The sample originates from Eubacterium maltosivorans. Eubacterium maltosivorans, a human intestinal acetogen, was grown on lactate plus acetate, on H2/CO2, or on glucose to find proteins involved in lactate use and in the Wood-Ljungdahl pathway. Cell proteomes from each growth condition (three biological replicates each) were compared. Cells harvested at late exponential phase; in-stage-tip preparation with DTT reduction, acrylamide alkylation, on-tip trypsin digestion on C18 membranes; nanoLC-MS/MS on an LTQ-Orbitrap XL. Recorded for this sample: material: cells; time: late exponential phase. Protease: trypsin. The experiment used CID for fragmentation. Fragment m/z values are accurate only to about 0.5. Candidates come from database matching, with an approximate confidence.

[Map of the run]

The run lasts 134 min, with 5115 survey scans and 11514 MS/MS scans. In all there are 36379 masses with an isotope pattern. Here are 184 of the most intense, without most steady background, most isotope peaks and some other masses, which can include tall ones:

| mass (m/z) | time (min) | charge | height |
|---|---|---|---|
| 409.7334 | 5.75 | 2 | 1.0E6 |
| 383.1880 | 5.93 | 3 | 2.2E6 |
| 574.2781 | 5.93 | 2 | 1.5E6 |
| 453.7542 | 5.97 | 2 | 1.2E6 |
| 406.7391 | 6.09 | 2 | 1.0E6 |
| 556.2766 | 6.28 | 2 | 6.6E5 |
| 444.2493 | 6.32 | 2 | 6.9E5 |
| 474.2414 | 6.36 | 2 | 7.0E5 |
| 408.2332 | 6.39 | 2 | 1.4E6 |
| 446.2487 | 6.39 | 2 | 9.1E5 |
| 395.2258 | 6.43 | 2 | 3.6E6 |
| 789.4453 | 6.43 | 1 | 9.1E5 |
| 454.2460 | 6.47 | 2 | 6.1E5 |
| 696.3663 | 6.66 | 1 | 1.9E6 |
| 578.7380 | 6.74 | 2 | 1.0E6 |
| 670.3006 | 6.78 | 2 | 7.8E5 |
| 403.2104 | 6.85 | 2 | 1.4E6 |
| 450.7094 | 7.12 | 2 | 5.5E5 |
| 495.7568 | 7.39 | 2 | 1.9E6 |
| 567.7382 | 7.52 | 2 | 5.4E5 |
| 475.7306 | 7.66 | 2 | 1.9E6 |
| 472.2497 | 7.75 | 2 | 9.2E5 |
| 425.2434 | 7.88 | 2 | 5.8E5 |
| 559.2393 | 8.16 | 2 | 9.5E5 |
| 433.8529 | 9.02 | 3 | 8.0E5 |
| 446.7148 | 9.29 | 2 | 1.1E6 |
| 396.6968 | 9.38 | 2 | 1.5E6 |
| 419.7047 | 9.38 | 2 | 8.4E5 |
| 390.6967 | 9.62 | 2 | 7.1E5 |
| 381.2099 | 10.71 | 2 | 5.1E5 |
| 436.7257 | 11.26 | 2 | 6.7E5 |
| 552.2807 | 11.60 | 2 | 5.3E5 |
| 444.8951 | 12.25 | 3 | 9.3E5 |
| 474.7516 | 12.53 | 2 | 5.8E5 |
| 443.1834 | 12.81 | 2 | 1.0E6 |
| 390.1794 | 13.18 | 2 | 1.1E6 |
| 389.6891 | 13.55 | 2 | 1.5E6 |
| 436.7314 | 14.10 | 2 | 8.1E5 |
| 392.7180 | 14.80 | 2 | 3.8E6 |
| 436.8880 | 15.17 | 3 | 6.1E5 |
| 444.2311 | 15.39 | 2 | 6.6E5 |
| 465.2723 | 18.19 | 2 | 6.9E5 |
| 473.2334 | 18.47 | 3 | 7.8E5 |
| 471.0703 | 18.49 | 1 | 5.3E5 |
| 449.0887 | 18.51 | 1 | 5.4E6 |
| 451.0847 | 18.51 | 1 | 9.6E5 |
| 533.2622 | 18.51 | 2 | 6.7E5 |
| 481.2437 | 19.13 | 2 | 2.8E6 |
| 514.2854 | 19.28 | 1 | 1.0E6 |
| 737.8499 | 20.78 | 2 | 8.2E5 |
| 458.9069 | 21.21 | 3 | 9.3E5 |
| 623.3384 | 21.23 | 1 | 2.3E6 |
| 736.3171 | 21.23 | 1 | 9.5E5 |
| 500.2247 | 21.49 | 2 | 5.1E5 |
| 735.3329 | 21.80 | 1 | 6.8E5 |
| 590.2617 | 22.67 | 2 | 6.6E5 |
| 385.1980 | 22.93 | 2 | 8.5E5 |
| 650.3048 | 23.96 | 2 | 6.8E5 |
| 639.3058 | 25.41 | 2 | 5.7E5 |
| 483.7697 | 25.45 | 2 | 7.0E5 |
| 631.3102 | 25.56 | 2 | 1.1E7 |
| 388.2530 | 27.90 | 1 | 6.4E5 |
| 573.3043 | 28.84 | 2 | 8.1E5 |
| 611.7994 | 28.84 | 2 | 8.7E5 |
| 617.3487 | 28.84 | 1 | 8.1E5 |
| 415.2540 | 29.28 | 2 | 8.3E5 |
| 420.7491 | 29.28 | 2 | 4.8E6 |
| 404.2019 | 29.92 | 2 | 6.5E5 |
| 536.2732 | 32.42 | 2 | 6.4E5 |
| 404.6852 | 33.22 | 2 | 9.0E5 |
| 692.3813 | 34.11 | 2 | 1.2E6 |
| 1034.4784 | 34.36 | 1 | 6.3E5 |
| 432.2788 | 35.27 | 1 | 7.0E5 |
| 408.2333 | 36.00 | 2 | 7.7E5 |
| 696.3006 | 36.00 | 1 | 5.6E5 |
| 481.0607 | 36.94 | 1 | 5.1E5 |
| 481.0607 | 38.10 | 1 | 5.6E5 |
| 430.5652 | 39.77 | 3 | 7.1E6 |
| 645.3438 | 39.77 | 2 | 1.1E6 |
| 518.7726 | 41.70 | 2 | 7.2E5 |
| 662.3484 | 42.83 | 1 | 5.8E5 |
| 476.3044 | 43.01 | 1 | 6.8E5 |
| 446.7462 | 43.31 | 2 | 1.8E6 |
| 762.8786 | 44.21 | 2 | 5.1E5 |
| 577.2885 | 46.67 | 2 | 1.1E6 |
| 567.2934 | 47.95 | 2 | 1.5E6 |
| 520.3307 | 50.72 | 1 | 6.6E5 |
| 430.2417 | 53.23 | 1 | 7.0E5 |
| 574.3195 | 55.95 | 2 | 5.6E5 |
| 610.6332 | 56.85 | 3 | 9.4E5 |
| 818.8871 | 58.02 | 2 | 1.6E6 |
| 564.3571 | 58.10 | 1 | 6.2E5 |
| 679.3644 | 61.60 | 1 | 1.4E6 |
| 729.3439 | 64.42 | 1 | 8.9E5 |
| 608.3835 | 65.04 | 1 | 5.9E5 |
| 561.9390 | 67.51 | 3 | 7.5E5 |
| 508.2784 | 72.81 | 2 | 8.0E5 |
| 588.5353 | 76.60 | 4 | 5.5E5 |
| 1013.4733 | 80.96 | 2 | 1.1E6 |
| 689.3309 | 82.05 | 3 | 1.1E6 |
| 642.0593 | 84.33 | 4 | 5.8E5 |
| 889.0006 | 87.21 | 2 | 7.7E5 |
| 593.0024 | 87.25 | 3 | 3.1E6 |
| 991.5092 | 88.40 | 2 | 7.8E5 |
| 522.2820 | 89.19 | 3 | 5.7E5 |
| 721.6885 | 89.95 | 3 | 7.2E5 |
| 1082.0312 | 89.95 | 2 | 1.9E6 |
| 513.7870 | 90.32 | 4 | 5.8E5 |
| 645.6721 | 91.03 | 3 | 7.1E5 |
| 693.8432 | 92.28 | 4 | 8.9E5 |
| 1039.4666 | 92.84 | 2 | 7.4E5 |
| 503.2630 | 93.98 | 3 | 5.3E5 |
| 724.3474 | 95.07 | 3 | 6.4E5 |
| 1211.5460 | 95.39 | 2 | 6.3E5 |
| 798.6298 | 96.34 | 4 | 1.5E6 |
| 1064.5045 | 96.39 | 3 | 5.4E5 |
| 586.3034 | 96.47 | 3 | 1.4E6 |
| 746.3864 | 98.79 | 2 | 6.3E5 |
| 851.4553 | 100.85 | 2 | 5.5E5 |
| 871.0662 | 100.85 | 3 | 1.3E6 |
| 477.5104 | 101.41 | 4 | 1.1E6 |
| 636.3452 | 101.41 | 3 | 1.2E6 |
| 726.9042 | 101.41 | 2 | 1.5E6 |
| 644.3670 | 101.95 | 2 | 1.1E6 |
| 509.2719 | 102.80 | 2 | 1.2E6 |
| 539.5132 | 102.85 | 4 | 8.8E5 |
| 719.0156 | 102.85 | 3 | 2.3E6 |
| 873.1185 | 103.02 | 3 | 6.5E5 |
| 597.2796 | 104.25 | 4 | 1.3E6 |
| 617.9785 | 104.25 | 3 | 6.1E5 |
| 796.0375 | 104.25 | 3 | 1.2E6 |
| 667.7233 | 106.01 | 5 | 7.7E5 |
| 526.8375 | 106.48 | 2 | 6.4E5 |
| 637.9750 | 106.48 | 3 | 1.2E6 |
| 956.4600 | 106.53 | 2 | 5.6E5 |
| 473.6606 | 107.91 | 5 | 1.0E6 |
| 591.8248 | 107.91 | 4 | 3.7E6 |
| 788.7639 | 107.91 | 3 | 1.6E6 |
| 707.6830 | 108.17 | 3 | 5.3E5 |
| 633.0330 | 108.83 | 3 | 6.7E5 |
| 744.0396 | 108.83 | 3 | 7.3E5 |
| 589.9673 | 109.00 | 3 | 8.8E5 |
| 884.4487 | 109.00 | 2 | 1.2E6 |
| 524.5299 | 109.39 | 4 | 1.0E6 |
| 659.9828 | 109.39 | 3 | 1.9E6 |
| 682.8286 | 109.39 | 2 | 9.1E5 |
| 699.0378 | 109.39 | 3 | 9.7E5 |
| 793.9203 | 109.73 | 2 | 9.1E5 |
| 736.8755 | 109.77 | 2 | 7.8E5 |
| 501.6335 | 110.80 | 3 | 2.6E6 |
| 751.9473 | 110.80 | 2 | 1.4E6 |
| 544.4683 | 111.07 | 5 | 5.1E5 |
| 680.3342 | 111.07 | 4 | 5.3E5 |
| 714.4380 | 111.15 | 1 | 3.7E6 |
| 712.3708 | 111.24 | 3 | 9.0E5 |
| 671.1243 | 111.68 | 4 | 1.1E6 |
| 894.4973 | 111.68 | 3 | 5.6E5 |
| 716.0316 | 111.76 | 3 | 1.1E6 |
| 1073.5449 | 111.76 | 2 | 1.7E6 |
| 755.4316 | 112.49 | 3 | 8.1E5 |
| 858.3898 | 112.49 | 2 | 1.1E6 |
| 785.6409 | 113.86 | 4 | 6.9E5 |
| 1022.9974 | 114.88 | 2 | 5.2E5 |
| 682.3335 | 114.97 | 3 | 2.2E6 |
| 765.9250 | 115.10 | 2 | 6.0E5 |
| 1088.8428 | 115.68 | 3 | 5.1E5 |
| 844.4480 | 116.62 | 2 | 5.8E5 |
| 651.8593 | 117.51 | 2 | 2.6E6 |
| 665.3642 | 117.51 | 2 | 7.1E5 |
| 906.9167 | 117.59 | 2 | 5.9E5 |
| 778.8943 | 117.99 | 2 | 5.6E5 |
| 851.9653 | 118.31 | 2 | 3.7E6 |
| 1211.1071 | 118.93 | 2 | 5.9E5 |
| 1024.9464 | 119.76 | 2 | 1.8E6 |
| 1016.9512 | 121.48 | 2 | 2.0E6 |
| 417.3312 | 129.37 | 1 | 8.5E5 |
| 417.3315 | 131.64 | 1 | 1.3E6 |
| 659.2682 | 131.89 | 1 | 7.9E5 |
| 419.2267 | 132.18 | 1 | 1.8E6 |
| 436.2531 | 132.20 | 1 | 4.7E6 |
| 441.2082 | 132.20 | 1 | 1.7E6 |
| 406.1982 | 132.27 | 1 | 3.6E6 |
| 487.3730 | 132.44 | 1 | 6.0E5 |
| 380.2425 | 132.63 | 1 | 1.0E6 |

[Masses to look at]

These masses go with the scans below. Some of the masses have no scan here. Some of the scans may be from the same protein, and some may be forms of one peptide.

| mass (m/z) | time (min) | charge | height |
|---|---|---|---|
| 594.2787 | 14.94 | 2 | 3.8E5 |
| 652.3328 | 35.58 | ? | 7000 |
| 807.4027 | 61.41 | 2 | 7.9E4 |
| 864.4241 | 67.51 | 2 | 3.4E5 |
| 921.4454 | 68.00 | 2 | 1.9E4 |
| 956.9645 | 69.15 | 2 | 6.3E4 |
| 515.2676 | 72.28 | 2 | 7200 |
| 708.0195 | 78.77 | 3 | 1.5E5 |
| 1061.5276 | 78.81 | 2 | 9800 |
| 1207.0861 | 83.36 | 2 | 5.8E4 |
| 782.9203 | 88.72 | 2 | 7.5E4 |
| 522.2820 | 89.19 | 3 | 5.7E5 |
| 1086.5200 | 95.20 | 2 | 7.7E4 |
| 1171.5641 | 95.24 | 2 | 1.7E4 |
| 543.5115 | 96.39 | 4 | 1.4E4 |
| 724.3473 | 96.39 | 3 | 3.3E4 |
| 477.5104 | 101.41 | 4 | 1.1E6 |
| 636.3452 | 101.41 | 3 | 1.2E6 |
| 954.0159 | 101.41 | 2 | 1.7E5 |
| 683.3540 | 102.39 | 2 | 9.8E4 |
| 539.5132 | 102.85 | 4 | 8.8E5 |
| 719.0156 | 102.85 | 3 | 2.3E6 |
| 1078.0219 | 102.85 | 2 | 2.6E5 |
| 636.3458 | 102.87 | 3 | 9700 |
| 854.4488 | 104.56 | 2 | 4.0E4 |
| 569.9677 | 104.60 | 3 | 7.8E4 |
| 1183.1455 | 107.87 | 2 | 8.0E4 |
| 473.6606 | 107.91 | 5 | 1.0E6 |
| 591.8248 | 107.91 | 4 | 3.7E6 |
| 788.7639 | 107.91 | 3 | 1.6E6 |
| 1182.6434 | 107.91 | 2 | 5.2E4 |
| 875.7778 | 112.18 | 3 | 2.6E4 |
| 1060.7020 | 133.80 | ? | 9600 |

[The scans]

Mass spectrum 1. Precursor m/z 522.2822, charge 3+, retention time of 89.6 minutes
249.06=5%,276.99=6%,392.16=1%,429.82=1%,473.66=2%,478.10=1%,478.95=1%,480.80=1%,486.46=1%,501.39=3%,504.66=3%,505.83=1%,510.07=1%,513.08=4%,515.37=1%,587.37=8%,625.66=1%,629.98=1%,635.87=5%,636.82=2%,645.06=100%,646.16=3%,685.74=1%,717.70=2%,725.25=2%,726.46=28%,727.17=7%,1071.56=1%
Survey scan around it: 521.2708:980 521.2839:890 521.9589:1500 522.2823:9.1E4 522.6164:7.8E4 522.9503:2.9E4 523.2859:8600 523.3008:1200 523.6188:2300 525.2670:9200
Candidates:
- IYDTTLNIIHYAK, probable, 90%
Protein: Glu/Leu/Phe/Val dehydrogenase (CPZ25_019405, A0A4P9CF56)
Peak assignments:
b2	276.99
y4-17	501.39
y10^2+	587.37
y11-18^2+	635.87
y11^2+	645.06
y12^2+	726.46

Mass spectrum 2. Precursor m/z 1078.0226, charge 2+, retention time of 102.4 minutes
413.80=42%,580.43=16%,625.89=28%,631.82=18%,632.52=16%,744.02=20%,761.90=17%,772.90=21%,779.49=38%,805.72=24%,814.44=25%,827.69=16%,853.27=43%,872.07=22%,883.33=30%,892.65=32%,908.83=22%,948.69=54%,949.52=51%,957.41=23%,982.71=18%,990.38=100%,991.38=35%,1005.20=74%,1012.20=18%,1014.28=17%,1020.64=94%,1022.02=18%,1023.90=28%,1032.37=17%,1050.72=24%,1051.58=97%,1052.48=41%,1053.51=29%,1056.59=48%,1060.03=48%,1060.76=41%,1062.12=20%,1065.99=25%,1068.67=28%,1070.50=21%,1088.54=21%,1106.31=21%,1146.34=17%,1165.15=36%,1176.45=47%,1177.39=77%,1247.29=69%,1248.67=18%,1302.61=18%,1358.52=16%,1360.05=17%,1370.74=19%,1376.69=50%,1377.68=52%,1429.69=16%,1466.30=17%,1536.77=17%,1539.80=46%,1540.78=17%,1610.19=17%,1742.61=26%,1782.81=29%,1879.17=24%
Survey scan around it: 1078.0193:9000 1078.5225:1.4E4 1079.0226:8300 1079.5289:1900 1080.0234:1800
Candidates:
- DKGITTYEAADHYAMDIIK, confident, 99%
Protein: Glu/Leu/Phe/Val dehydrogenase (CPZ25_019405, A0A4P9CF56)
Peak assignments:
b7	779.49
y7	853.27
y8	990.38
y8 13C	991.38
b18^2+	1005.20
y18^2+	1020.64
b10-18	1032.37
p-18^2+	1068.67
y10	1176.45
y11	1247.29
b12	1302.61
y12-18	1358.52
y12	1376.69
y12 13C	1377.68
b14	1536.77
y13	1539.80
y13 13C	1540.78
b16	1782.81

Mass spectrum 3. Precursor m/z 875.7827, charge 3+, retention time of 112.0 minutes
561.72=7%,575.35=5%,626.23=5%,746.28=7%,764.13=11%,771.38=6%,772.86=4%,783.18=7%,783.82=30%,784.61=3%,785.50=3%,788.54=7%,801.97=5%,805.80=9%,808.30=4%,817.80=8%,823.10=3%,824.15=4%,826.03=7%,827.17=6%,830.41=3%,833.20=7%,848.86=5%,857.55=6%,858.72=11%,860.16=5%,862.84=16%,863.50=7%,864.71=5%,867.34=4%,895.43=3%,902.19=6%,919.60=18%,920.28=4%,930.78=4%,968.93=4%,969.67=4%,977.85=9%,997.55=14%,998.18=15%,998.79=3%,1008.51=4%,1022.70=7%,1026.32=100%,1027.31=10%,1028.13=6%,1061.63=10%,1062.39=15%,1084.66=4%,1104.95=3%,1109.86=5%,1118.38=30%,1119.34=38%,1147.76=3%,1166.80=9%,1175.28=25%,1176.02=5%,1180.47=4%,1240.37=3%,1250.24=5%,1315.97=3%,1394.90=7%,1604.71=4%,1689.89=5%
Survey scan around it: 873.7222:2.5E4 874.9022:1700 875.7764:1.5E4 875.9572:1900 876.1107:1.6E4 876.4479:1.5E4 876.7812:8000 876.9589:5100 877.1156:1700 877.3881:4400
Candidates:
- YIINAGGVINC[Propionamide]GEEIVTKPYDASK, confident, 99%
Protein: Glu/Leu/Phe/Val dehydrogenase (CPZ25_019405, A0A4P9CF56)
Peak assignments:
b5	575.35
b8-17	771.38
y22^3+	783.82
b8	788.54
y14^2+	805.80
y7	808.30
b16^2+	858.72
y15^2+	862.84
y16^2+	919.60
y17^2+	968.93
y18^2+ or b10-18	997.55
y9	1008.51
y19^2+	1026.32
y20^2+	1061.63
y21^2+	1118.38
y22^2+	1175.28
b23^2+	1240.37

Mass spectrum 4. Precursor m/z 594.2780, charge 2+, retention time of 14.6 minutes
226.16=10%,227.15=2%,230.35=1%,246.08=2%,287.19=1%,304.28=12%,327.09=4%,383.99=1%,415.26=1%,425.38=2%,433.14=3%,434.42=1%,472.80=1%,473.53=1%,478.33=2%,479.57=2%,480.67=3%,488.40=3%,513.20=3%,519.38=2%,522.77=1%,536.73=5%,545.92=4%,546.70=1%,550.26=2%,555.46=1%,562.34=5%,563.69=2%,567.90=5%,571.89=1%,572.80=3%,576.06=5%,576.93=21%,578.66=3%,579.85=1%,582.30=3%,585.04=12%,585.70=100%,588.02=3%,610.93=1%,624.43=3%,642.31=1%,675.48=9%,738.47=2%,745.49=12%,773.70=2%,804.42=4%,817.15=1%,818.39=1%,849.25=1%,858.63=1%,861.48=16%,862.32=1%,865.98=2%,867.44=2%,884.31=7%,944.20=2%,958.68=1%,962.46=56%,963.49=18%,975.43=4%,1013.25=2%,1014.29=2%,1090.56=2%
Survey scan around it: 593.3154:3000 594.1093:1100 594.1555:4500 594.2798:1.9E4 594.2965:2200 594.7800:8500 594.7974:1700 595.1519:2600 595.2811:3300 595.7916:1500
Candidates:
- PQTGEELEER, confident, 99%
Protein: Glu/Leu/Phe/Val dehydrogenase (CPZ25_019405, A0A4P9CF56)
Peak assignments:
b2	226.16
y2	304.28
b3	327.09
y3	433.14
b5	513.20
y9^2+	545.92
p-18^2+	585.70
b6-18	624.43
y5	675.48
y6	804.42
y7	861.48
y7 13C	862.32
b8-17	867.44
b8	884.31
y8	962.46
y8 13C	963.49

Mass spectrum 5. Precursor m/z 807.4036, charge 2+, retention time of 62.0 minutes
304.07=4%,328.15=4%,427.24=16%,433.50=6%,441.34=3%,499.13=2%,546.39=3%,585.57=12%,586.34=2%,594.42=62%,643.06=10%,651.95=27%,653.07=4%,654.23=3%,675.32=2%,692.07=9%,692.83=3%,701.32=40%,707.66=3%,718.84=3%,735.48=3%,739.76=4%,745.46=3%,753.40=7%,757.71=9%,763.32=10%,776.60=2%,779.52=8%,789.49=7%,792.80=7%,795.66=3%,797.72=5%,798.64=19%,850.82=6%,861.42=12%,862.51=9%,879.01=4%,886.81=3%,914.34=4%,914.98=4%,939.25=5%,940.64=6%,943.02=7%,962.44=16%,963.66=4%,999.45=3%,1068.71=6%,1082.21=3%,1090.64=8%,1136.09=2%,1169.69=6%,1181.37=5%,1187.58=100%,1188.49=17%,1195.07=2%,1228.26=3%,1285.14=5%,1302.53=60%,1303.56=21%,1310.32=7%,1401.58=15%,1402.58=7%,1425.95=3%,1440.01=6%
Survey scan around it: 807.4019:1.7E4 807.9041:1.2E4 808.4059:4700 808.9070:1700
Compared with scan 4, this peptide measures about 426.25 Da heavier. The peaks in common include that scan's y2, y5, y7 and y8. Shifted by that mass: scan 4's b3 to 753.40 (b7 here).
Candidates:
- VLVDPQTGEELEER, confident, 99%
Protein: Glu/Leu/Phe/Val dehydrogenase (CPZ25_019405, A0A4P9CF56)
Peak assignments:
y2	304.07
b4	427.24
y4	546.39
y10^2+	594.42
y11-18^2+	643.06
y11^2+	651.95
y5	675.32
y12^2+	701.32
b7-18	735.48
b7	753.40
y13^2+	757.71
p-18^2+	798.64
y7	861.42
y8	962.44
y9	1090.64
y10	1187.58
y10 13C	1188.49
y11	1302.53
y11 13C	1303.56
y12	1401.58
y12 13C	1402.58

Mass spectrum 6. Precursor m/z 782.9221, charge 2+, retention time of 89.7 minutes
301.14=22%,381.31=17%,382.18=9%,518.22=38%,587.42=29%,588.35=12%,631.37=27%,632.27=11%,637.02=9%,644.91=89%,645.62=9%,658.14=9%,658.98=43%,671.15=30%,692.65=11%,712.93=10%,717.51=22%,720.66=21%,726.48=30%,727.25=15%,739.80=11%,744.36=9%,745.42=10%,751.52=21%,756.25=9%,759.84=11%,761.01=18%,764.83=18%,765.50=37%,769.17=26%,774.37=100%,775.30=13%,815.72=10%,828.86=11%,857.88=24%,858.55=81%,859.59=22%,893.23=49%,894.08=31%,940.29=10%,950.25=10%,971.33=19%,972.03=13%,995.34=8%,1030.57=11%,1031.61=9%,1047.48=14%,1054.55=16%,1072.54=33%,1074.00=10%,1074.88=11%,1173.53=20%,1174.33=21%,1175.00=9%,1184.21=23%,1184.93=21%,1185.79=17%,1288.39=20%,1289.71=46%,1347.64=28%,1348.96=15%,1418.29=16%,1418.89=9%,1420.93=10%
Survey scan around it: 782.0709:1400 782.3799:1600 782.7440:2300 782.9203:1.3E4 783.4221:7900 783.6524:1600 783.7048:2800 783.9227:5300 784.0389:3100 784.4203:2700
Candidates:
- IYDTTLNIIHYAK, confident, 99%
Protein: Glu/Leu/Phe/Val dehydrogenase (CPZ25_019405, A0A4P9CF56)
Peak assignments:
y3	381.31
y4	518.22
y10^2+	587.42
y5	631.37
y5 13C	632.27
y11^2+	644.91
y12^2+ or y6-18	726.48
y6	744.36
y7	858.55
y7 13C	859.59
y8	971.33
b9-17	1030.57
b9	1047.48
y9-18	1054.55
y9	1072.54
y10	1173.53
y11	1288.39
b11	1347.64

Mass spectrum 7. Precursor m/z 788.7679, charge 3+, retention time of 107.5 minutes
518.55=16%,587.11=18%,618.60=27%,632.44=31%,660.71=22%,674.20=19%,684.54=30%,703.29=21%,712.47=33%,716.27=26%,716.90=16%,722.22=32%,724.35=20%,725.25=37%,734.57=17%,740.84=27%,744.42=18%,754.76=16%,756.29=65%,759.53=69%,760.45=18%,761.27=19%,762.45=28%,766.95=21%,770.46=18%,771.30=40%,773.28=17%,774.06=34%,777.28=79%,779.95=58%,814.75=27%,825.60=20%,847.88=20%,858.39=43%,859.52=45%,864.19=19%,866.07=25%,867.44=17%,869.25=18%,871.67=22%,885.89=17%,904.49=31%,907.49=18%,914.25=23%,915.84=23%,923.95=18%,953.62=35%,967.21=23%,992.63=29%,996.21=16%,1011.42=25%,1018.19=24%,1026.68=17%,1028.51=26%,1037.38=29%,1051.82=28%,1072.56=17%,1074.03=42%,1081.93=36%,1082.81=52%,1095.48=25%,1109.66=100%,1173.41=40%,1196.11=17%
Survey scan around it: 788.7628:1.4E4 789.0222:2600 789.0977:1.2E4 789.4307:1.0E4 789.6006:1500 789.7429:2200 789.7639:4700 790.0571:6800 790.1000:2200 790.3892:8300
Relative to scan 6, the neutral mass is about 799.45 Da heavier. Shared peaks include scan 6's y6, y7 and y9.
Candidates:
- VTEKVDKIYDTTLNIIHYAK, confident, 99%
Protein: Glu/Leu/Phe/Val dehydrogenase (CPZ25_019405, A0A4P9CF56)
Peak assignments:
y18^3+	722.22
y6	744.42
y7	858.39
b15^2+	867.44
y15^2+	904.49
b16^2+	923.95
b17^2+	992.63
y17^2+	1018.19
y9	1072.56
b18^2+	1074.03
y18^2+	1082.81
b19^2+	1109.66

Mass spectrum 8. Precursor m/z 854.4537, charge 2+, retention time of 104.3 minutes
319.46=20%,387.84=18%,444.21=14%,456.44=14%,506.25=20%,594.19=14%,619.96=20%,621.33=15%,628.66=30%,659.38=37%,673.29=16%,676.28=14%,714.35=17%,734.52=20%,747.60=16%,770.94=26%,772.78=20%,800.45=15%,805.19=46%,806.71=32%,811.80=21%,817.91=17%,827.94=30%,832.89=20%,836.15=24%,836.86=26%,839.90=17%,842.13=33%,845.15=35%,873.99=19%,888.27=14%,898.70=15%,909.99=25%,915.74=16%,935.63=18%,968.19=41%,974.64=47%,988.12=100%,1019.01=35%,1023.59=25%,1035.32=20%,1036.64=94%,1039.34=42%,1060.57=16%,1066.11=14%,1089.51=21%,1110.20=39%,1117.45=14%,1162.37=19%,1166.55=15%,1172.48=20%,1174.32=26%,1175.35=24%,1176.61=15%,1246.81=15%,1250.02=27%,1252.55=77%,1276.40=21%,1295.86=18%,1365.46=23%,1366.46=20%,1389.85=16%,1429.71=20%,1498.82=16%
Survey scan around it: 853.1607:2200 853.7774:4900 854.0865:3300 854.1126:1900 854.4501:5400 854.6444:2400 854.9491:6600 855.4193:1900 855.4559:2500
Candidates:
- VDKIYDTTLNIIHY, confident, 99%
Protein: Glu/Leu/Phe/Val dehydrogenase (CPZ25_019405, A0A4P9CF56)
Peak assignments:
b4	456.44
y5	659.38
b6	734.52
y12^2+	747.60
y13^2+	805.19
p-18^2+	845.15
y8	974.64
y9	1089.51
y10	1252.55
y11	1365.46
y11 13C	1366.46
b12	1389.85

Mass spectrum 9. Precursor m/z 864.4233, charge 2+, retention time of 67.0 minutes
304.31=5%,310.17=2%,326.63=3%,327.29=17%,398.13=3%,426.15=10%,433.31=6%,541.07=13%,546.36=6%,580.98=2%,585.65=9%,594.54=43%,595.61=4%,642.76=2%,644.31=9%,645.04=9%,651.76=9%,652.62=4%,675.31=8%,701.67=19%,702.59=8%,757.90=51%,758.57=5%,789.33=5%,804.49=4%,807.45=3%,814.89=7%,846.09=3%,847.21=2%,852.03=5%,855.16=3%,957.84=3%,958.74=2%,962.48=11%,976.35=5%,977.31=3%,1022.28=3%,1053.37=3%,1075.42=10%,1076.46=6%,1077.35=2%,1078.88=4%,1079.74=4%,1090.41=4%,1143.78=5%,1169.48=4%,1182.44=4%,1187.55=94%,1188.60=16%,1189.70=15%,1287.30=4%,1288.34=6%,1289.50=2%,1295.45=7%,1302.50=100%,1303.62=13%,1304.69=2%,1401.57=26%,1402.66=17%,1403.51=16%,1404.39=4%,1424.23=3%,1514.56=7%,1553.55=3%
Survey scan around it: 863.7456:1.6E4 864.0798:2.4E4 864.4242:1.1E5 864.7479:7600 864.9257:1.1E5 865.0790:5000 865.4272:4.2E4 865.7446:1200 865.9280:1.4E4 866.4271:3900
Against scan 5, the neutral mass is about 114.04 Da heavier. Recurring here: scan 5's y9, y10, y10^2+, y11, y11^2+, y12, y12^2+ and y13^2+. Moved by the same mass: scan 5's b4 to 541.07 (b5 here).
Candidates:
- NVLVDPQTGEELEER, confident, 99%
Protein: Glu/Leu/Phe/Val dehydrogenase (CPZ25_019405, A0A4P9CF56)
Peak assignments:
b3-17	310.17
b3	327.29
a4	398.13
b4	426.15
y3	433.31
b5	541.07
y4	546.36
y10^2+	594.54
y11^2+	651.76
y5	675.31
y12^2+	701.67
y13^2+	757.90
y6	804.49
y14^2+	807.45
y8	962.48
b10	1053.37
y9	1090.41
y10-18	1169.48
b11	1182.44
y10	1187.55
y10 13C	1188.60
b12	1295.45
y11	1302.50
y11 13C	1303.62
y12	1401.57
y12 13C	1402.66
y13	1514.56
b14	1553.55

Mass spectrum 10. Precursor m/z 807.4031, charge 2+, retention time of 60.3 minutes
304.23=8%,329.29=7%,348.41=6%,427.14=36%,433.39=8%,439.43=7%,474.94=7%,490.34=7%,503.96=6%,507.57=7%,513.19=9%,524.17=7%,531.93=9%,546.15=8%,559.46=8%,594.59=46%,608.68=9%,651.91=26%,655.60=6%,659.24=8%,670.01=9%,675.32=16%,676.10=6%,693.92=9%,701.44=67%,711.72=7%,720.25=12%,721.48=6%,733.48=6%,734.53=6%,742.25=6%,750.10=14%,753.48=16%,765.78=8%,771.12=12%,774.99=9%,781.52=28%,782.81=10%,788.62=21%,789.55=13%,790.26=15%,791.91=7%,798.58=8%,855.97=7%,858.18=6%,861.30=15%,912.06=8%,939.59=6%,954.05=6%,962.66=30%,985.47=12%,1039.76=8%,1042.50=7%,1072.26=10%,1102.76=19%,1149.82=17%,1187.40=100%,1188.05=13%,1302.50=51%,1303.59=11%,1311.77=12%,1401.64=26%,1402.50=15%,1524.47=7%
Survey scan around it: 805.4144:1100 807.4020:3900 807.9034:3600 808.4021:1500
The same precursor as scan 5, but 2 min earlier. The peaks in common include scan 5's y7, y8, y10, y10^2+, y11, y11^2+, y12 and y12^2+.
Candidates:
- VLVDPQTGEELEER, confident, 99%
Protein: Glu/Leu/Phe/Val dehydrogenase (CPZ25_019405, A0A4P9CF56)
Peak assignments:
y2	304.23
b4	427.14
y3	433.39
b5	524.17
y4	546.15
y10^2+	594.59
y11^2+	651.91
y5	675.32
y12^2+	701.44
b7	753.48
p-18^2+	798.58
y7	861.30
b9	939.59
y8	962.66
y10	1187.40
y11	1302.50
y11 13C	1303.59
y12	1401.64
y12 13C	1402.50

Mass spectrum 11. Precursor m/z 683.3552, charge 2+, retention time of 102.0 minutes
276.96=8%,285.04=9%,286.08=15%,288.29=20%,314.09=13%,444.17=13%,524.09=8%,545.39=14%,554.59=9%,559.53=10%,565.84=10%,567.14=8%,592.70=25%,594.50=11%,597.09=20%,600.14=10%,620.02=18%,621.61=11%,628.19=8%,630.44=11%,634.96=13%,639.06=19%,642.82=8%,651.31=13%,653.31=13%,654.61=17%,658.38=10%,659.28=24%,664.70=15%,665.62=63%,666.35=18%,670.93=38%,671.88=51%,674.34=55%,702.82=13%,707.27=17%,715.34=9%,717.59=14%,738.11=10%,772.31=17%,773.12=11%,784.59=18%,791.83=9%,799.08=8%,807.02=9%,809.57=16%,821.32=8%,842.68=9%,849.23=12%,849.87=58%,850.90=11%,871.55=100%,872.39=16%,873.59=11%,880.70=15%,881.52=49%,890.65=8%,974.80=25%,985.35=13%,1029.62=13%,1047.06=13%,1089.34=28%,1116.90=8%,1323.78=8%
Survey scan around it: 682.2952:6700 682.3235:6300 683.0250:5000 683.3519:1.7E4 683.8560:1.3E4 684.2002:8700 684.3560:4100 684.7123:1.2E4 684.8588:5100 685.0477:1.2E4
Relative to scan 6, this peptide measures about 199.13 Da lighter. Moved by the same mass: scan 6's y7 to 659.28 (y5 here), y8 to 772.31 (y6 here), y11 to 1089.34 (y9 here).
Candidates:
- IYDTTLNIIHY, confident, 99%
Protein: Glu/Leu/Phe/Val dehydrogenase (CPZ25_019405, A0A4P9CF56)
Peak assignments:
b2	276.96
y9^2+ or y4	545.39
y5	659.28
p-18^2+	674.34
b6	707.27
y6	772.31
y6 13C	773.12
b7	821.32
y9	1089.34

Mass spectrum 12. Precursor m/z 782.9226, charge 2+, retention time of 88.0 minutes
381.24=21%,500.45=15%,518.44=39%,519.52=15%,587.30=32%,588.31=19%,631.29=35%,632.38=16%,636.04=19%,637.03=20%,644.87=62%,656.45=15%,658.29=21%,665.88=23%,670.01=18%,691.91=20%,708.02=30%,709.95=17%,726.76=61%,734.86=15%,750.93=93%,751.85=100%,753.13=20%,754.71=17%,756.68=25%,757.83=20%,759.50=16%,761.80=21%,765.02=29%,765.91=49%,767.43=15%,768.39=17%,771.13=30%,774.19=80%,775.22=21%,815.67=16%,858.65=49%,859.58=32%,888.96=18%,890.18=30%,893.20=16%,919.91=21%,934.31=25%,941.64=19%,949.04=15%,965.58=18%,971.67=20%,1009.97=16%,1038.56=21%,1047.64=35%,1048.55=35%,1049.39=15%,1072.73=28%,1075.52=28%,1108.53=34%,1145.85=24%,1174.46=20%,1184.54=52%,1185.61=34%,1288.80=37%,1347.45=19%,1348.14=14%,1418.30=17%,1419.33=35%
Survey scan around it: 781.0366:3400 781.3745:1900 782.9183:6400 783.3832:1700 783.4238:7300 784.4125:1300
Same precursor as scan 6, but 2 min earlier. Shared peaks include that scan's y4, y5, y7, y8, y9, y10^2+, y11 and y11^2+.
Candidates:
- IYDTTLNIIHYAK, confident, 99%
Protein: Glu/Leu/Phe/Val dehydrogenase (CPZ25_019405, A0A4P9CF56)
Peak assignments:
y3	381.24
y4-18	500.45
y4	518.44
y4 13C	519.52
y10^2+	587.30
y5	631.29
y5 13C	632.38
y11^2+	644.87
y12^2+	726.76
p-18^2+	774.19
y7	858.65
y7 13C	859.58
y8	971.67
b9	1047.64
y9	1072.73
b10	1184.54
b10 13C	1185.61
y11	1288.80

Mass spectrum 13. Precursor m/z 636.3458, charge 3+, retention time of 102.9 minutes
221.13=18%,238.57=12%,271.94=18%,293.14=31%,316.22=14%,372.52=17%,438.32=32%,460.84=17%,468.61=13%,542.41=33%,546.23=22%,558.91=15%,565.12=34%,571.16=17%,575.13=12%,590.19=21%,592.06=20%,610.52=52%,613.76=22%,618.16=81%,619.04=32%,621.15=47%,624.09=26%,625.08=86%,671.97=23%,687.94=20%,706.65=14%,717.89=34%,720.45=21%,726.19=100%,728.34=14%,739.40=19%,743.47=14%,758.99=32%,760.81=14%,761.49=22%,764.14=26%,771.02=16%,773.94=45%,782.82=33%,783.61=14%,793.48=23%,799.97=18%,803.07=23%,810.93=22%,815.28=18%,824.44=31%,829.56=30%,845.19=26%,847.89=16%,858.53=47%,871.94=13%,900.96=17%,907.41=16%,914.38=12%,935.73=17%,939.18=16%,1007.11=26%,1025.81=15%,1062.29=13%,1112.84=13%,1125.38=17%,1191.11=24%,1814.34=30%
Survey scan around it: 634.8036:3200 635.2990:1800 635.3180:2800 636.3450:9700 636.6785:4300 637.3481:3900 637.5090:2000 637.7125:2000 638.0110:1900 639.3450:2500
Candidates:
- VDKIYDTTLNIIHYAK, confident, 98%
Protein: Glu/Leu/Phe/Val dehydrogenase (CPZ25_019405, A0A4P9CF56)
Peak assignments:
y5^2+	316.22
b4-18	438.32
b8^2+	468.61
y14^3+	565.12
y12^2+	726.19
b13^2+	764.14
y13-18^2+	773.94
y13^2+	782.82
y7	858.53
b15-18^2+	871.94

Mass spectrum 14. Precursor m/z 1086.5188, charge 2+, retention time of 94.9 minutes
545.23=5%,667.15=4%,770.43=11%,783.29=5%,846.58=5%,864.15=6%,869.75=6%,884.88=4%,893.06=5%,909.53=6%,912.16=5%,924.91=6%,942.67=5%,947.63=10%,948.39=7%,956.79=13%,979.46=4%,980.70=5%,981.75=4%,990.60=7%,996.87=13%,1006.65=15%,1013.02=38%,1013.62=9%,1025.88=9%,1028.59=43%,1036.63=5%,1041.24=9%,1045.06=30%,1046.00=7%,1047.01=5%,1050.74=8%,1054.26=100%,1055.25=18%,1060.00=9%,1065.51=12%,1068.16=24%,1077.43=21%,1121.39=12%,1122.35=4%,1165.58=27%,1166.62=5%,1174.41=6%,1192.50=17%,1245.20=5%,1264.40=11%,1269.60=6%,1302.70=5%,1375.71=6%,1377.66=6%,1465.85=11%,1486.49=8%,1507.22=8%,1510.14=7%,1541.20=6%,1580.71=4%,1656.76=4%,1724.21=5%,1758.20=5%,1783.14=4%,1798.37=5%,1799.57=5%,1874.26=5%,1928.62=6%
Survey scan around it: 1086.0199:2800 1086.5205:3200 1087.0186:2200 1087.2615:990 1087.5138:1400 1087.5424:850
Candidates:
- DKGITTYEAADHYAM[Oxidation]DIIK via the M+1 peak, confident, 99%
Protein: Glu/Leu/Phe/Val dehydrogenase (CPZ25_019405, A0A4P9CF56)
Peak assignments:
y7	869.75
b17-18^2+	947.63
b17^2+	956.79
b9	979.46
y8	1006.65
b18^2+	1013.02
y18^2+	1028.59
b10	1050.74
p-18^2+	1077.43
y9	1121.39
y9 13C	1122.35
b11	1165.58
b11 13C	1166.62
y10	1192.50
b12	1302.70
y12-17	1375.71
b13	1465.85
y14	1656.76

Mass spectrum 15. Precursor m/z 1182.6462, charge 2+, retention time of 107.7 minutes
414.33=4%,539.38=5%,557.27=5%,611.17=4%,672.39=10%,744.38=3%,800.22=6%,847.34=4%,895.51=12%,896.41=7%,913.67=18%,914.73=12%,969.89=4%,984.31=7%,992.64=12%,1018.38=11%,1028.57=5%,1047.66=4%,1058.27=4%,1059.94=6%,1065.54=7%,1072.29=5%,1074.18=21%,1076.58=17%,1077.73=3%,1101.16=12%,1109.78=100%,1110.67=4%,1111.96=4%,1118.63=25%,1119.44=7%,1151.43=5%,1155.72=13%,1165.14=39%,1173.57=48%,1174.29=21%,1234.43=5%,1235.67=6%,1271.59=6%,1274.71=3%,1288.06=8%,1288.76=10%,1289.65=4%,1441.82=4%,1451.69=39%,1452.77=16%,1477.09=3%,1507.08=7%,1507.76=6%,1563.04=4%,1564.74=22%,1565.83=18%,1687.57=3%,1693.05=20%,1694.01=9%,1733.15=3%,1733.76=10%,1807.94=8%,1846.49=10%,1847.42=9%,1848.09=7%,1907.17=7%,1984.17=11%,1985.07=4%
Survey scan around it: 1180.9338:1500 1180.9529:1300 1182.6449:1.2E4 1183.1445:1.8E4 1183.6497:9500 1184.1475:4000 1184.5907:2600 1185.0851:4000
The same neutral mass as scan 7, in a different charge state and at about the same time. Recurring here: that scan's b17^2+, b19^2+, y6 and y17^2+.
Candidates:
- VTEKVDKIYDTTLNIIHYAK, confident, 99%
Protein: Glu/Leu/Phe/Val dehydrogenase (CPZ25_019405, A0A4P9CF56)
Peak assignments:
b5-18	539.38
b5	557.27
b6	672.39
y6	744.38
b8-18	895.51
b8	913.67
b8 13C	914.73
b17^2+	992.64
y17^2+	1018.38
b9	1076.58
b9 13C	1077.73
b19^2+	1109.78
y10-18	1155.72
y11-17	1271.59
b11-18	1274.71
y11	1288.76
y11 13C	1289.65
y12	1451.69
y12 13C	1452.77
y13	1564.74
y13 13C	1565.83
y14	1693.05
y14 13C	1694.01
b15	1733.76
y15	1807.94
y16	1907.17
b17	1984.17
b17 13C	1985.07

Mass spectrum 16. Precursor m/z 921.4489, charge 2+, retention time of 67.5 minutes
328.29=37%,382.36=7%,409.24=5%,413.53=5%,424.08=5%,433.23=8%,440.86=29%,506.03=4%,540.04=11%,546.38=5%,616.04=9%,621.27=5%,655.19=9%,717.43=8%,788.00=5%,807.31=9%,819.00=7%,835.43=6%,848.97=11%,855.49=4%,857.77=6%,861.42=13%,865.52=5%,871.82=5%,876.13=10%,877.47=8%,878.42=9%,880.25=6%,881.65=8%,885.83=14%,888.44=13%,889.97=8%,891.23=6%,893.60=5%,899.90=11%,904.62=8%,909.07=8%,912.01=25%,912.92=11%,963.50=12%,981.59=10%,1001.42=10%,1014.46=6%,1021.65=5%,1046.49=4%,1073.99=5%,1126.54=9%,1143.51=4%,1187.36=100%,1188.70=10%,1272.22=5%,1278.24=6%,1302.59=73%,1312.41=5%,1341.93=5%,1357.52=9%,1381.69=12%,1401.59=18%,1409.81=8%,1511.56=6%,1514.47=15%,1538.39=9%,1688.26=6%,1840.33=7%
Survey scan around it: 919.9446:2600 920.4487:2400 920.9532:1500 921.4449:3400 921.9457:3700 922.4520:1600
Against scan 9, this peptide measures about 114.05 Da heavier. The peaks in common include scan 9's y3, y10, y11, y12, y13 and y14^2+. Moved by the same mass: that scan's b3 to 440.86 (b4 here), b4 to 540.04 (b5 here), b5 to 655.19 (b6 here).
Candidates:
- NNVLVDPQTGEELEER, confident, 99%
Protein: Glu/Leu/Phe/Val dehydrogenase (CPZ25_019405, A0A4P9CF56)
Peak assignments:
b3	328.29
b4-17	424.08
y3	433.23
b4	440.86
b5	540.04
b6	655.19
y14^2+	807.31
y15-18^2+	855.49
y7	861.42
b8	880.25
b9-18	963.50
b9	981.59
y10	1187.36
y11	1302.59
y12	1401.59
y13	1514.47
b14	1538.39

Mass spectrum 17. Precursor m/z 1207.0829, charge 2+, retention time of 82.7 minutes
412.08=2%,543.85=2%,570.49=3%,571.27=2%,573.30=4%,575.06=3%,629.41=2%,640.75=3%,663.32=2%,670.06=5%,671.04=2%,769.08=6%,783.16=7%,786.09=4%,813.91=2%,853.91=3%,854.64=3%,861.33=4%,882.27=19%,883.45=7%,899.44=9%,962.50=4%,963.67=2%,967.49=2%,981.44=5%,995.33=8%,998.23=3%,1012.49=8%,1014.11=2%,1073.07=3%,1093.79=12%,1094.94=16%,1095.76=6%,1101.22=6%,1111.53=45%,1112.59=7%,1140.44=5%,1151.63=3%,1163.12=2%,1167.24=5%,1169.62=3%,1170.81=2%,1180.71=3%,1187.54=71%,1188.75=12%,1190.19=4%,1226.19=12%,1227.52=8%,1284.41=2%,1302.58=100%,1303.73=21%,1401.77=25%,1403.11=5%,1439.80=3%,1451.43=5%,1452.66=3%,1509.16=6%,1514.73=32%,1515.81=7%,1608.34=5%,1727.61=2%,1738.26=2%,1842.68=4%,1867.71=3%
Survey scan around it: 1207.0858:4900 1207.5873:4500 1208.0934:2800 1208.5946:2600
Compared with scan 16, the neutral mass is about 571.27 Da heavier. Shared peaks include scan 16's y7, y10, y11, y12 and y13. Shifted by that mass: scan 16's b3 to 899.44 (b9 here), b4 to 1012.49 (b10 here), b5 to 1111.53 (b11 here).
Candidates:
- IVGGC[Propionamide]ANNVLVDPQTGEELEER, probable, 90%
Protein: Glu/Leu/Phe/Val dehydrogenase (CPZ25_019405, A0A4P9CF56)
Peak assignments:
y7	861.33
b9-17	882.27
b9-17 13C	883.45
b9	899.44
y8	962.50
y8 13C	963.67
b10-17	995.33
b10	1012.49
y20^2+	1101.22
b11	1111.53
b11 13C	1112.59
y10-18	1169.62
y10-18 13C	1170.81
y10	1187.54
y11	1302.58
y11 13C	1303.73
y12	1401.77
y13	1514.73
y13 13C	1515.81

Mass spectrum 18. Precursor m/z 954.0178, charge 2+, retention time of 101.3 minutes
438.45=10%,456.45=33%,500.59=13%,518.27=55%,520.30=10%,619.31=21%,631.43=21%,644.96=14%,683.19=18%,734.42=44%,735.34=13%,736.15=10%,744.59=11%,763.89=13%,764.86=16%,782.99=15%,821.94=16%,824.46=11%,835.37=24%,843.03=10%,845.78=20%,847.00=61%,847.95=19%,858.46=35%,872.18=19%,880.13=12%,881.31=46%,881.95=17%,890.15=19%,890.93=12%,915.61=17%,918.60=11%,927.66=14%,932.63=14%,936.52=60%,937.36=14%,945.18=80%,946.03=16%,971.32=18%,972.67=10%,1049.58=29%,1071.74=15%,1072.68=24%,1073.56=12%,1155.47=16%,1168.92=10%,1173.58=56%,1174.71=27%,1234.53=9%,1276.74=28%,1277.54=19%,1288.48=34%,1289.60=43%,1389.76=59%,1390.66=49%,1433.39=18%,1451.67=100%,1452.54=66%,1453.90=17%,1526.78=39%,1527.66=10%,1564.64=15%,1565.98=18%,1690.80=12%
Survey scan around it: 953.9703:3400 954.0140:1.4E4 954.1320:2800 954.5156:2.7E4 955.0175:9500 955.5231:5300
Compared with scan 8, the neutral mass is about 199.13 Da heavier. Shared peaks include scan 8's b4, b6 and b12. Moved by the same mass: scan 8's y5 to 858.46 (y7 here), y8 to 1173.58 (y10 here), y9 to 1288.48 (y11 here), y10 to 1451.67 (y12 here), y11 to 1564.64 (y13 here).
Candidates:
- VDKIYDTTLNIIHYAK, confident, 99%
Protein: Glu/Leu/Phe/Val dehydrogenase (CPZ25_019405, A0A4P9CF56)
Peak assignments:
b4-18	438.45
b4	456.45
y4	518.27
b5	619.31
y5	631.43
y11^2+	644.96
b6	734.42
b6 13C	735.34
y6	744.59
y13^2+	782.99
b7	835.37
y14^2+	847.00
y7	858.46
b15^2+	881.31
b8-18	918.60
b8	936.52
b8 13C	937.36
p-18^2+	945.18
y8	971.32
b9	1049.58
y9	1072.68
y9 13C	1073.56
y10	1173.58
y10 13C	1174.71
b11	1276.74
y11	1288.48
b12	1389.76
b12 13C	1390.66
y12	1451.67
y12 13C	1452.54
b13	1526.78
b13 13C	1527.66
y13	1564.64

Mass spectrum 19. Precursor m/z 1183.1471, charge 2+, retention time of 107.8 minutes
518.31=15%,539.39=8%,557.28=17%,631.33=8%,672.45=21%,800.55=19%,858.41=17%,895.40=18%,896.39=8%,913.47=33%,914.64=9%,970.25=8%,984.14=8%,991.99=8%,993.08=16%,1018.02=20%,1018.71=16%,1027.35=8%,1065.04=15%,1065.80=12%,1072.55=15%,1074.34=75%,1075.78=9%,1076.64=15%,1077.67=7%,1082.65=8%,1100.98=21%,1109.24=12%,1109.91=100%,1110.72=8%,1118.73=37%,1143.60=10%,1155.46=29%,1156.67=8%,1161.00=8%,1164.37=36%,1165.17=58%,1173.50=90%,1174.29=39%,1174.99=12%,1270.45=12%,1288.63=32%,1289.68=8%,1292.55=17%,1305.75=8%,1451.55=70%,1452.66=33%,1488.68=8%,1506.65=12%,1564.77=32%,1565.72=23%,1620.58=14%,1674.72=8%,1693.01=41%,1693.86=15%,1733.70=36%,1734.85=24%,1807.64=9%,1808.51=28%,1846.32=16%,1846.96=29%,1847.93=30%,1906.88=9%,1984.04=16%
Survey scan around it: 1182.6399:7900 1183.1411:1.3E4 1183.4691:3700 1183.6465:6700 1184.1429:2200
Candidates:
- VTEKVDKIYDTTLNIIHYAK via the M+1 peak, confident, 99%
Protein: Glu/Leu/Phe/Val dehydrogenase (CPZ25_019405, A0A4P9CF56)
Peak assignments:
y4	518.31
b5-18	539.39
b5	557.28
y5	631.33
b6	672.45
b7	800.55
y7	858.41
b8-18	895.40
b8	913.47
b8 13C	914.64
y17^2+	1018.02
y9	1072.55
b18^2+	1074.34
b9	1076.64
b9 13C	1077.67
y18^2+	1082.65
b19^2+	1109.91
y11	1288.63
y11 13C	1289.68
b11	1292.55
y12	1451.55
y12 13C	1452.66
b13-18	1488.68
b13	1506.65
y13	1564.77
y13 13C	1565.72
b14	1620.58
y14-18	1674.72
y14	1693.01
y14 13C	1693.86
b15	1733.70
b15 13C	1734.85
b16	1846.96
b16 13C	1847.93
y16	1906.88
b17	1984.04

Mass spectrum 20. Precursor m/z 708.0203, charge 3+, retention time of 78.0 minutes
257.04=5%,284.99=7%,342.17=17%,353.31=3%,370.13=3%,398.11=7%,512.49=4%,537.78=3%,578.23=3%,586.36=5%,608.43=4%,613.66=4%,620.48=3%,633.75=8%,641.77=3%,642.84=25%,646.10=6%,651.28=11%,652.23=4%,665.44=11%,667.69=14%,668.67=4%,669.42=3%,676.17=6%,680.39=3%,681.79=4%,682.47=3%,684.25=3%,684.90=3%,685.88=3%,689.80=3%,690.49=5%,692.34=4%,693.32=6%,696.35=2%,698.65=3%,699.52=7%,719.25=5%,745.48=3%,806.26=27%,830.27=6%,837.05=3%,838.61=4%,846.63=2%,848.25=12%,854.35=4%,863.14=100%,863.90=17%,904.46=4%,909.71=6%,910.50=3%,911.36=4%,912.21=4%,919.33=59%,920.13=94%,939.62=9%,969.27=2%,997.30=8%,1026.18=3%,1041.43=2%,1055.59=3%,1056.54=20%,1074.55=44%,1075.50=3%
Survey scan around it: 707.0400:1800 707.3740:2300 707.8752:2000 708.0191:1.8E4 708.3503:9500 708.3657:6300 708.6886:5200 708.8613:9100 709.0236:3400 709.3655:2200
Against scan 3, the neutral mass is about 503.29 Da lighter. The peaks in common include that scan's y14^2+, y15^2+ and y16^2+. Shifted by that mass: scan 3's b8 to 284.99 (b4 here).
Candidates:
- AGGVINC[Propionamide]GEEIVTKPYDASK, confident, 99%
Protein: Glu/Leu/Phe/Val dehydrogenase (CPZ25_019405, A0A4P9CF56)
Peak assignments:
b4	284.99
b5	398.11
y18^3+	665.44
y12^2+	690.49
y14^2+	806.26
y15^2+	863.14
y16^2+	919.33
y18^2+	997.30

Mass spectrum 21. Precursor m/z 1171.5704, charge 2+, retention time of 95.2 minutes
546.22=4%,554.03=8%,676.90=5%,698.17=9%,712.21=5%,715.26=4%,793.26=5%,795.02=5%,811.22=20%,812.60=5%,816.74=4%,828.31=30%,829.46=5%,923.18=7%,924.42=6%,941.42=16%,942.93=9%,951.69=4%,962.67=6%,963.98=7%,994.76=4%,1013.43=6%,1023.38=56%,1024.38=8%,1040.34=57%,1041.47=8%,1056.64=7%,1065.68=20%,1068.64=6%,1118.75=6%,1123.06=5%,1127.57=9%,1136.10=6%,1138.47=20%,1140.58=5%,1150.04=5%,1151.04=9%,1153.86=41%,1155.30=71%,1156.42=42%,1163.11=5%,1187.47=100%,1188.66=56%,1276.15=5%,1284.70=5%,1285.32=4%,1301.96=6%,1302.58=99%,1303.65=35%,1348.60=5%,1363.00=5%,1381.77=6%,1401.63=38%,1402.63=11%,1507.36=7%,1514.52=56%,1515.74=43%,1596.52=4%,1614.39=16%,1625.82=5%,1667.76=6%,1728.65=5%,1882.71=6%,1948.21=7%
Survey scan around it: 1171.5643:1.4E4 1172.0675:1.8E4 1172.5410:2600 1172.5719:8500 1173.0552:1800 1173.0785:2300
Against scan 17, this peptide measures about 71.03 Da lighter. Recurring here: scan 17's y10, y11, y12 and y13. Shifted by that mass, divided by the ion's charge: that scan's b9 to 828.31, b10 to 941.42, b11 to 1040.34, y20^2+ to 1065.68.
Candidates:
- IVGGCANNVLVDPQTGEELEER, probable, 90%
Protein: Glu/Leu/Phe/Val dehydrogenase (CPZ25_019405, A0A4P9CF56)
Peak assignments:
y4	546.22
b8-17	712.21
b9-17	811.22
b9	828.31
b9 13C	829.46
b10	941.42
b11-17	1023.38
b11-17 13C	1024.38
b11	1040.34
b11 13C	1041.47
y20^2+	1065.68
a12	1127.57
b12-17	1138.47
b12	1155.30
b12 13C	1156.42
y10	1187.47
y10 13C	1188.66
y11	1302.58
y11 13C	1303.65
y12	1401.63
y12 13C	1402.63
y13	1514.52
b17	1667.76

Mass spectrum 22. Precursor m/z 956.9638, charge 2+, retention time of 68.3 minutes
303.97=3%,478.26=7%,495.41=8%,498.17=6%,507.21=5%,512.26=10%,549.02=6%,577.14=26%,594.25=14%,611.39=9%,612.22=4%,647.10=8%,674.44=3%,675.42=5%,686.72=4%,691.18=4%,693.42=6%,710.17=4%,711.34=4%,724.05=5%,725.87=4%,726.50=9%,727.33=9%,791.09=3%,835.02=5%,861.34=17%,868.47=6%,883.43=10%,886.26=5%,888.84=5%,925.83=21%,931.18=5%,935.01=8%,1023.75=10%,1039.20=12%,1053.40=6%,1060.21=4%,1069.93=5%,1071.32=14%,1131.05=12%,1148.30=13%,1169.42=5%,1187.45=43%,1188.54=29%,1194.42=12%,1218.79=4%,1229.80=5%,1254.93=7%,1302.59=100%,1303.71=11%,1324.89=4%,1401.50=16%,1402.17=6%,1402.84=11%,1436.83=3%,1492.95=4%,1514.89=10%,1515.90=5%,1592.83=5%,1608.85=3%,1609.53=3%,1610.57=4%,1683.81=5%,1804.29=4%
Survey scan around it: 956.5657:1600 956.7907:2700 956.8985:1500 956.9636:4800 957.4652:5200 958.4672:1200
Against scan 16, this peptide measures about 71.03 Da heavier. The peaks in common include scan 16's y7, y10, y11, y12 and y13. Moved by the same mass: scan 16's b4 to 512.26 (b5 here), b5 to 611.39 (b6 here), b6 to 726.50 (b7 here).
Candidates:
- ANNVLVDPQTGEELEER, probable, 90%
Protein: Glu/Leu/Phe/Val dehydrogenase (CPZ25_019405, A0A4P9CF56)
Peak assignments:
y2	303.97
b5-17	495.41
b5	512.26
b6-17 or y10^2+	594.25
b6	611.39
b6 13C	612.22
y5	675.42
b7	726.50
y7	861.34
y10-18	1169.42
y10	1187.45
y10 13C	1188.54
y11	1302.59
y11 13C	1303.71
y12	1401.50
y13	1514.89
y13 13C	1515.90
b15-17	1592.83

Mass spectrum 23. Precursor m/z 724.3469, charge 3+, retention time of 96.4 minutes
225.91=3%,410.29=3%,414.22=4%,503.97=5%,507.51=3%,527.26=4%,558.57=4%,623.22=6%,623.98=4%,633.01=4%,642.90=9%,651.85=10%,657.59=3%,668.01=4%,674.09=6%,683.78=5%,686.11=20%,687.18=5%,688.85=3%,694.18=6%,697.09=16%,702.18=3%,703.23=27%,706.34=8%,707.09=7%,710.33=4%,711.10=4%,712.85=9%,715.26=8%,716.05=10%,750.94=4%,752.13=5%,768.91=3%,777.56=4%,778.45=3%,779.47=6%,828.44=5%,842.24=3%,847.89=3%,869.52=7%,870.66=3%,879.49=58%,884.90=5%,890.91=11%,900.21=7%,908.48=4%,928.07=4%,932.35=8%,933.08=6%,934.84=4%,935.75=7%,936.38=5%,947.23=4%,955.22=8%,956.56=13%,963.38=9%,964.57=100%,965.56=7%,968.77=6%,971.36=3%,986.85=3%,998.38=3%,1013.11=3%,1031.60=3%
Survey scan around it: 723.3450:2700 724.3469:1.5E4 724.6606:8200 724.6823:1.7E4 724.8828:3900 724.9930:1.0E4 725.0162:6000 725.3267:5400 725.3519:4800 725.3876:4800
Relative to scan 2, this peptide measures about 15.99 Da heavier. The peaks in common include scan 2's b7. Moved by the same mass, divided by the ion's charge: scan 2's b18^2+ to 1013.11, y7 to 869.52.
Candidates:
- DKGITTYEAADHYAM[Oxidation]DIIK, confident, 99%
Protein: Glu/Leu/Phe/Val dehydrogenase (CPZ25_019405, A0A4P9CF56)
Peak assignments:
b4	414.22
b12-18^2+	642.90
b12^2+	651.85
y18^3+	686.11
y12^2+	697.09
y6	706.34
b14^2+	768.91
b7	779.47
y7	869.52
y7 13C	870.66
y15^2+	879.49
b16-18^2+	890.91
b8	908.48
b17^2+	956.56
y17^2+	964.57
b18^2+	1013.11

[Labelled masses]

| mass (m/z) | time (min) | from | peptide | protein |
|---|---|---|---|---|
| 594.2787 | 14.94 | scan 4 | PQTGEELEER | Glu/Leu/Phe/Val dehydrogenase (A0A4P9CF56) |
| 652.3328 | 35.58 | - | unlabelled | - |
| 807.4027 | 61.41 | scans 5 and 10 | VLVDPQTGEELEER | Glu/Leu/Phe/Val dehydrogenase (A0A4P9CF56) |
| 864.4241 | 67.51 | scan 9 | NVLVDPQTGEELEER | Glu/Leu/Phe/Val dehydrogenase (A0A4P9CF56) |
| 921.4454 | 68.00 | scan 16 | NNVLVDPQTGEELEER | Glu/Leu/Phe/Val dehydrogenase (A0A4P9CF56) |
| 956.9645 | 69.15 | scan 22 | ANNVLVDPQTGEELEER | Glu/Leu/Phe/Val dehydrogenase (A0A4P9CF56) |
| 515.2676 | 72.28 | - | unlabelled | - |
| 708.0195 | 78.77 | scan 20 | AGGVINC[Propionamide]GEEIVTKPYDASK | Glu/Leu/Phe/Val dehydrogenase (A0A4P9CF56) |
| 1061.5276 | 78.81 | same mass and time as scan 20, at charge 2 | AGGVINC[Propionamide]GEEIVTKPYDASK | Glu/Leu/Phe/Val dehydrogenase (A0A4P9CF56) |
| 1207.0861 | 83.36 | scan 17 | IVGGC[Propionamide]ANNVLVDPQTGEELEER | Glu/Leu/Phe/Val dehydrogenase (A0A4P9CF56) |
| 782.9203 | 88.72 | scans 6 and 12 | IYDTTLNIIHYAK | Glu/Leu/Phe/Val dehydrogenase (A0A4P9CF56) |
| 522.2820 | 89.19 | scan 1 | IYDTTLNIIHYAK | Glu/Leu/Phe/Val dehydrogenase (A0A4P9CF56) |
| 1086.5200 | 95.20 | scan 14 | DKGITTYEAADHYAM[Oxidation]DIIK via the M+1 peak | Glu/Leu/Phe/Val dehydrogenase (A0A4P9CF56) |
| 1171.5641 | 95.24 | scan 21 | IVGGCANNVLVDPQTGEELEER | Glu/Leu/Phe/Val dehydrogenase (A0A4P9CF56) |
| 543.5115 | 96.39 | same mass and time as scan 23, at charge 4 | DKGITTYEAADHYAM[Oxidation]DIIK | Glu/Leu/Phe/Val dehydrogenase (A0A4P9CF56) |
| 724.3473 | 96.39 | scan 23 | DKGITTYEAADHYAM[Oxidation]DIIK | Glu/Leu/Phe/Val dehydrogenase (A0A4P9CF56) |
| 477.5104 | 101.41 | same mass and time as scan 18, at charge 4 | VDKIYDTTLNIIHYAK | Glu/Leu/Phe/Val dehydrogenase (A0A4P9CF56) |
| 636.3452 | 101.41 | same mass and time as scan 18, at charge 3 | VDKIYDTTLNIIHYAK | Glu/Leu/Phe/Val dehydrogenase (A0A4P9CF56) |
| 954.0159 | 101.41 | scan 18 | VDKIYDTTLNIIHYAK | Glu/Leu/Phe/Val dehydrogenase (A0A4P9CF56) |
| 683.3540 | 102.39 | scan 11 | IYDTTLNIIHY | Glu/Leu/Phe/Val dehydrogenase (A0A4P9CF56) |
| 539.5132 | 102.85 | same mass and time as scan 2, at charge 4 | DKGITTYEAADHYAMDIIK | Glu/Leu/Phe/Val dehydrogenase (A0A4P9CF56) |
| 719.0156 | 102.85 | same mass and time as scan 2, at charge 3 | DKGITTYEAADHYAMDIIK | Glu/Leu/Phe/Val dehydrogenase (A0A4P9CF56) |
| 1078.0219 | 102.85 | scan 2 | DKGITTYEAADHYAMDIIK | Glu/Leu/Phe/Val dehydrogenase (A0A4P9CF56) |
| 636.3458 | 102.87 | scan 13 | VDKIYDTTLNIIHYAK | Glu/Leu/Phe/Val dehydrogenase (A0A4P9CF56) |
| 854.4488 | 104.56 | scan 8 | VDKIYDTTLNIIHY | Glu/Leu/Phe/Val dehydrogenase (A0A4P9CF56) |
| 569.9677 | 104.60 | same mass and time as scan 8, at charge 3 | VDKIYDTTLNIIHY | Glu/Leu/Phe/Val dehydrogenase (A0A4P9CF56) |
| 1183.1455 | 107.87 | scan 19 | VTEKVDKIYDTTLNIIHYAK via the M+1 peak | Glu/Leu/Phe/Val dehydrogenase (A0A4P9CF56) |
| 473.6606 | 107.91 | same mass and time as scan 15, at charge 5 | VTEKVDKIYDTTLNIIHYAK | Glu/Leu/Phe/Val dehydrogenase (A0A4P9CF56) |
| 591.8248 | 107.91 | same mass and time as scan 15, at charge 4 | VTEKVDKIYDTTLNIIHYAK | Glu/Leu/Phe/Val dehydrogenase (A0A4P9CF56) |
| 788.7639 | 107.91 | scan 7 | VTEKVDKIYDTTLNIIHYAK | Glu/Leu/Phe/Val dehydrogenase (A0A4P9CF56) |
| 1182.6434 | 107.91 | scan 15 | VTEKVDKIYDTTLNIIHYAK | Glu/Leu/Phe/Val dehydrogenase (A0A4P9CF56) |
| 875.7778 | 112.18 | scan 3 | YIINAGGVINC[Propionamide]GEEIVTKPYDASK | Glu/Leu/Phe/Val dehydrogenase (A0A4P9CF56) |
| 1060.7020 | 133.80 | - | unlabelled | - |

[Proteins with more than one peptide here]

- Scans 1, 2, 3, 4, 5, 6, 7, 8, 9, 10, 11, 12, 13, 14, 15, 16, 17, 18, 19, 20, 21, 22 and 23: 14 peptides of Glu/Leu/Phe/Val dehydrogenase (CPZ25_019405, A0A4P9CF56). These scans cover residues 252-273 and 281-343 of its 347 residues.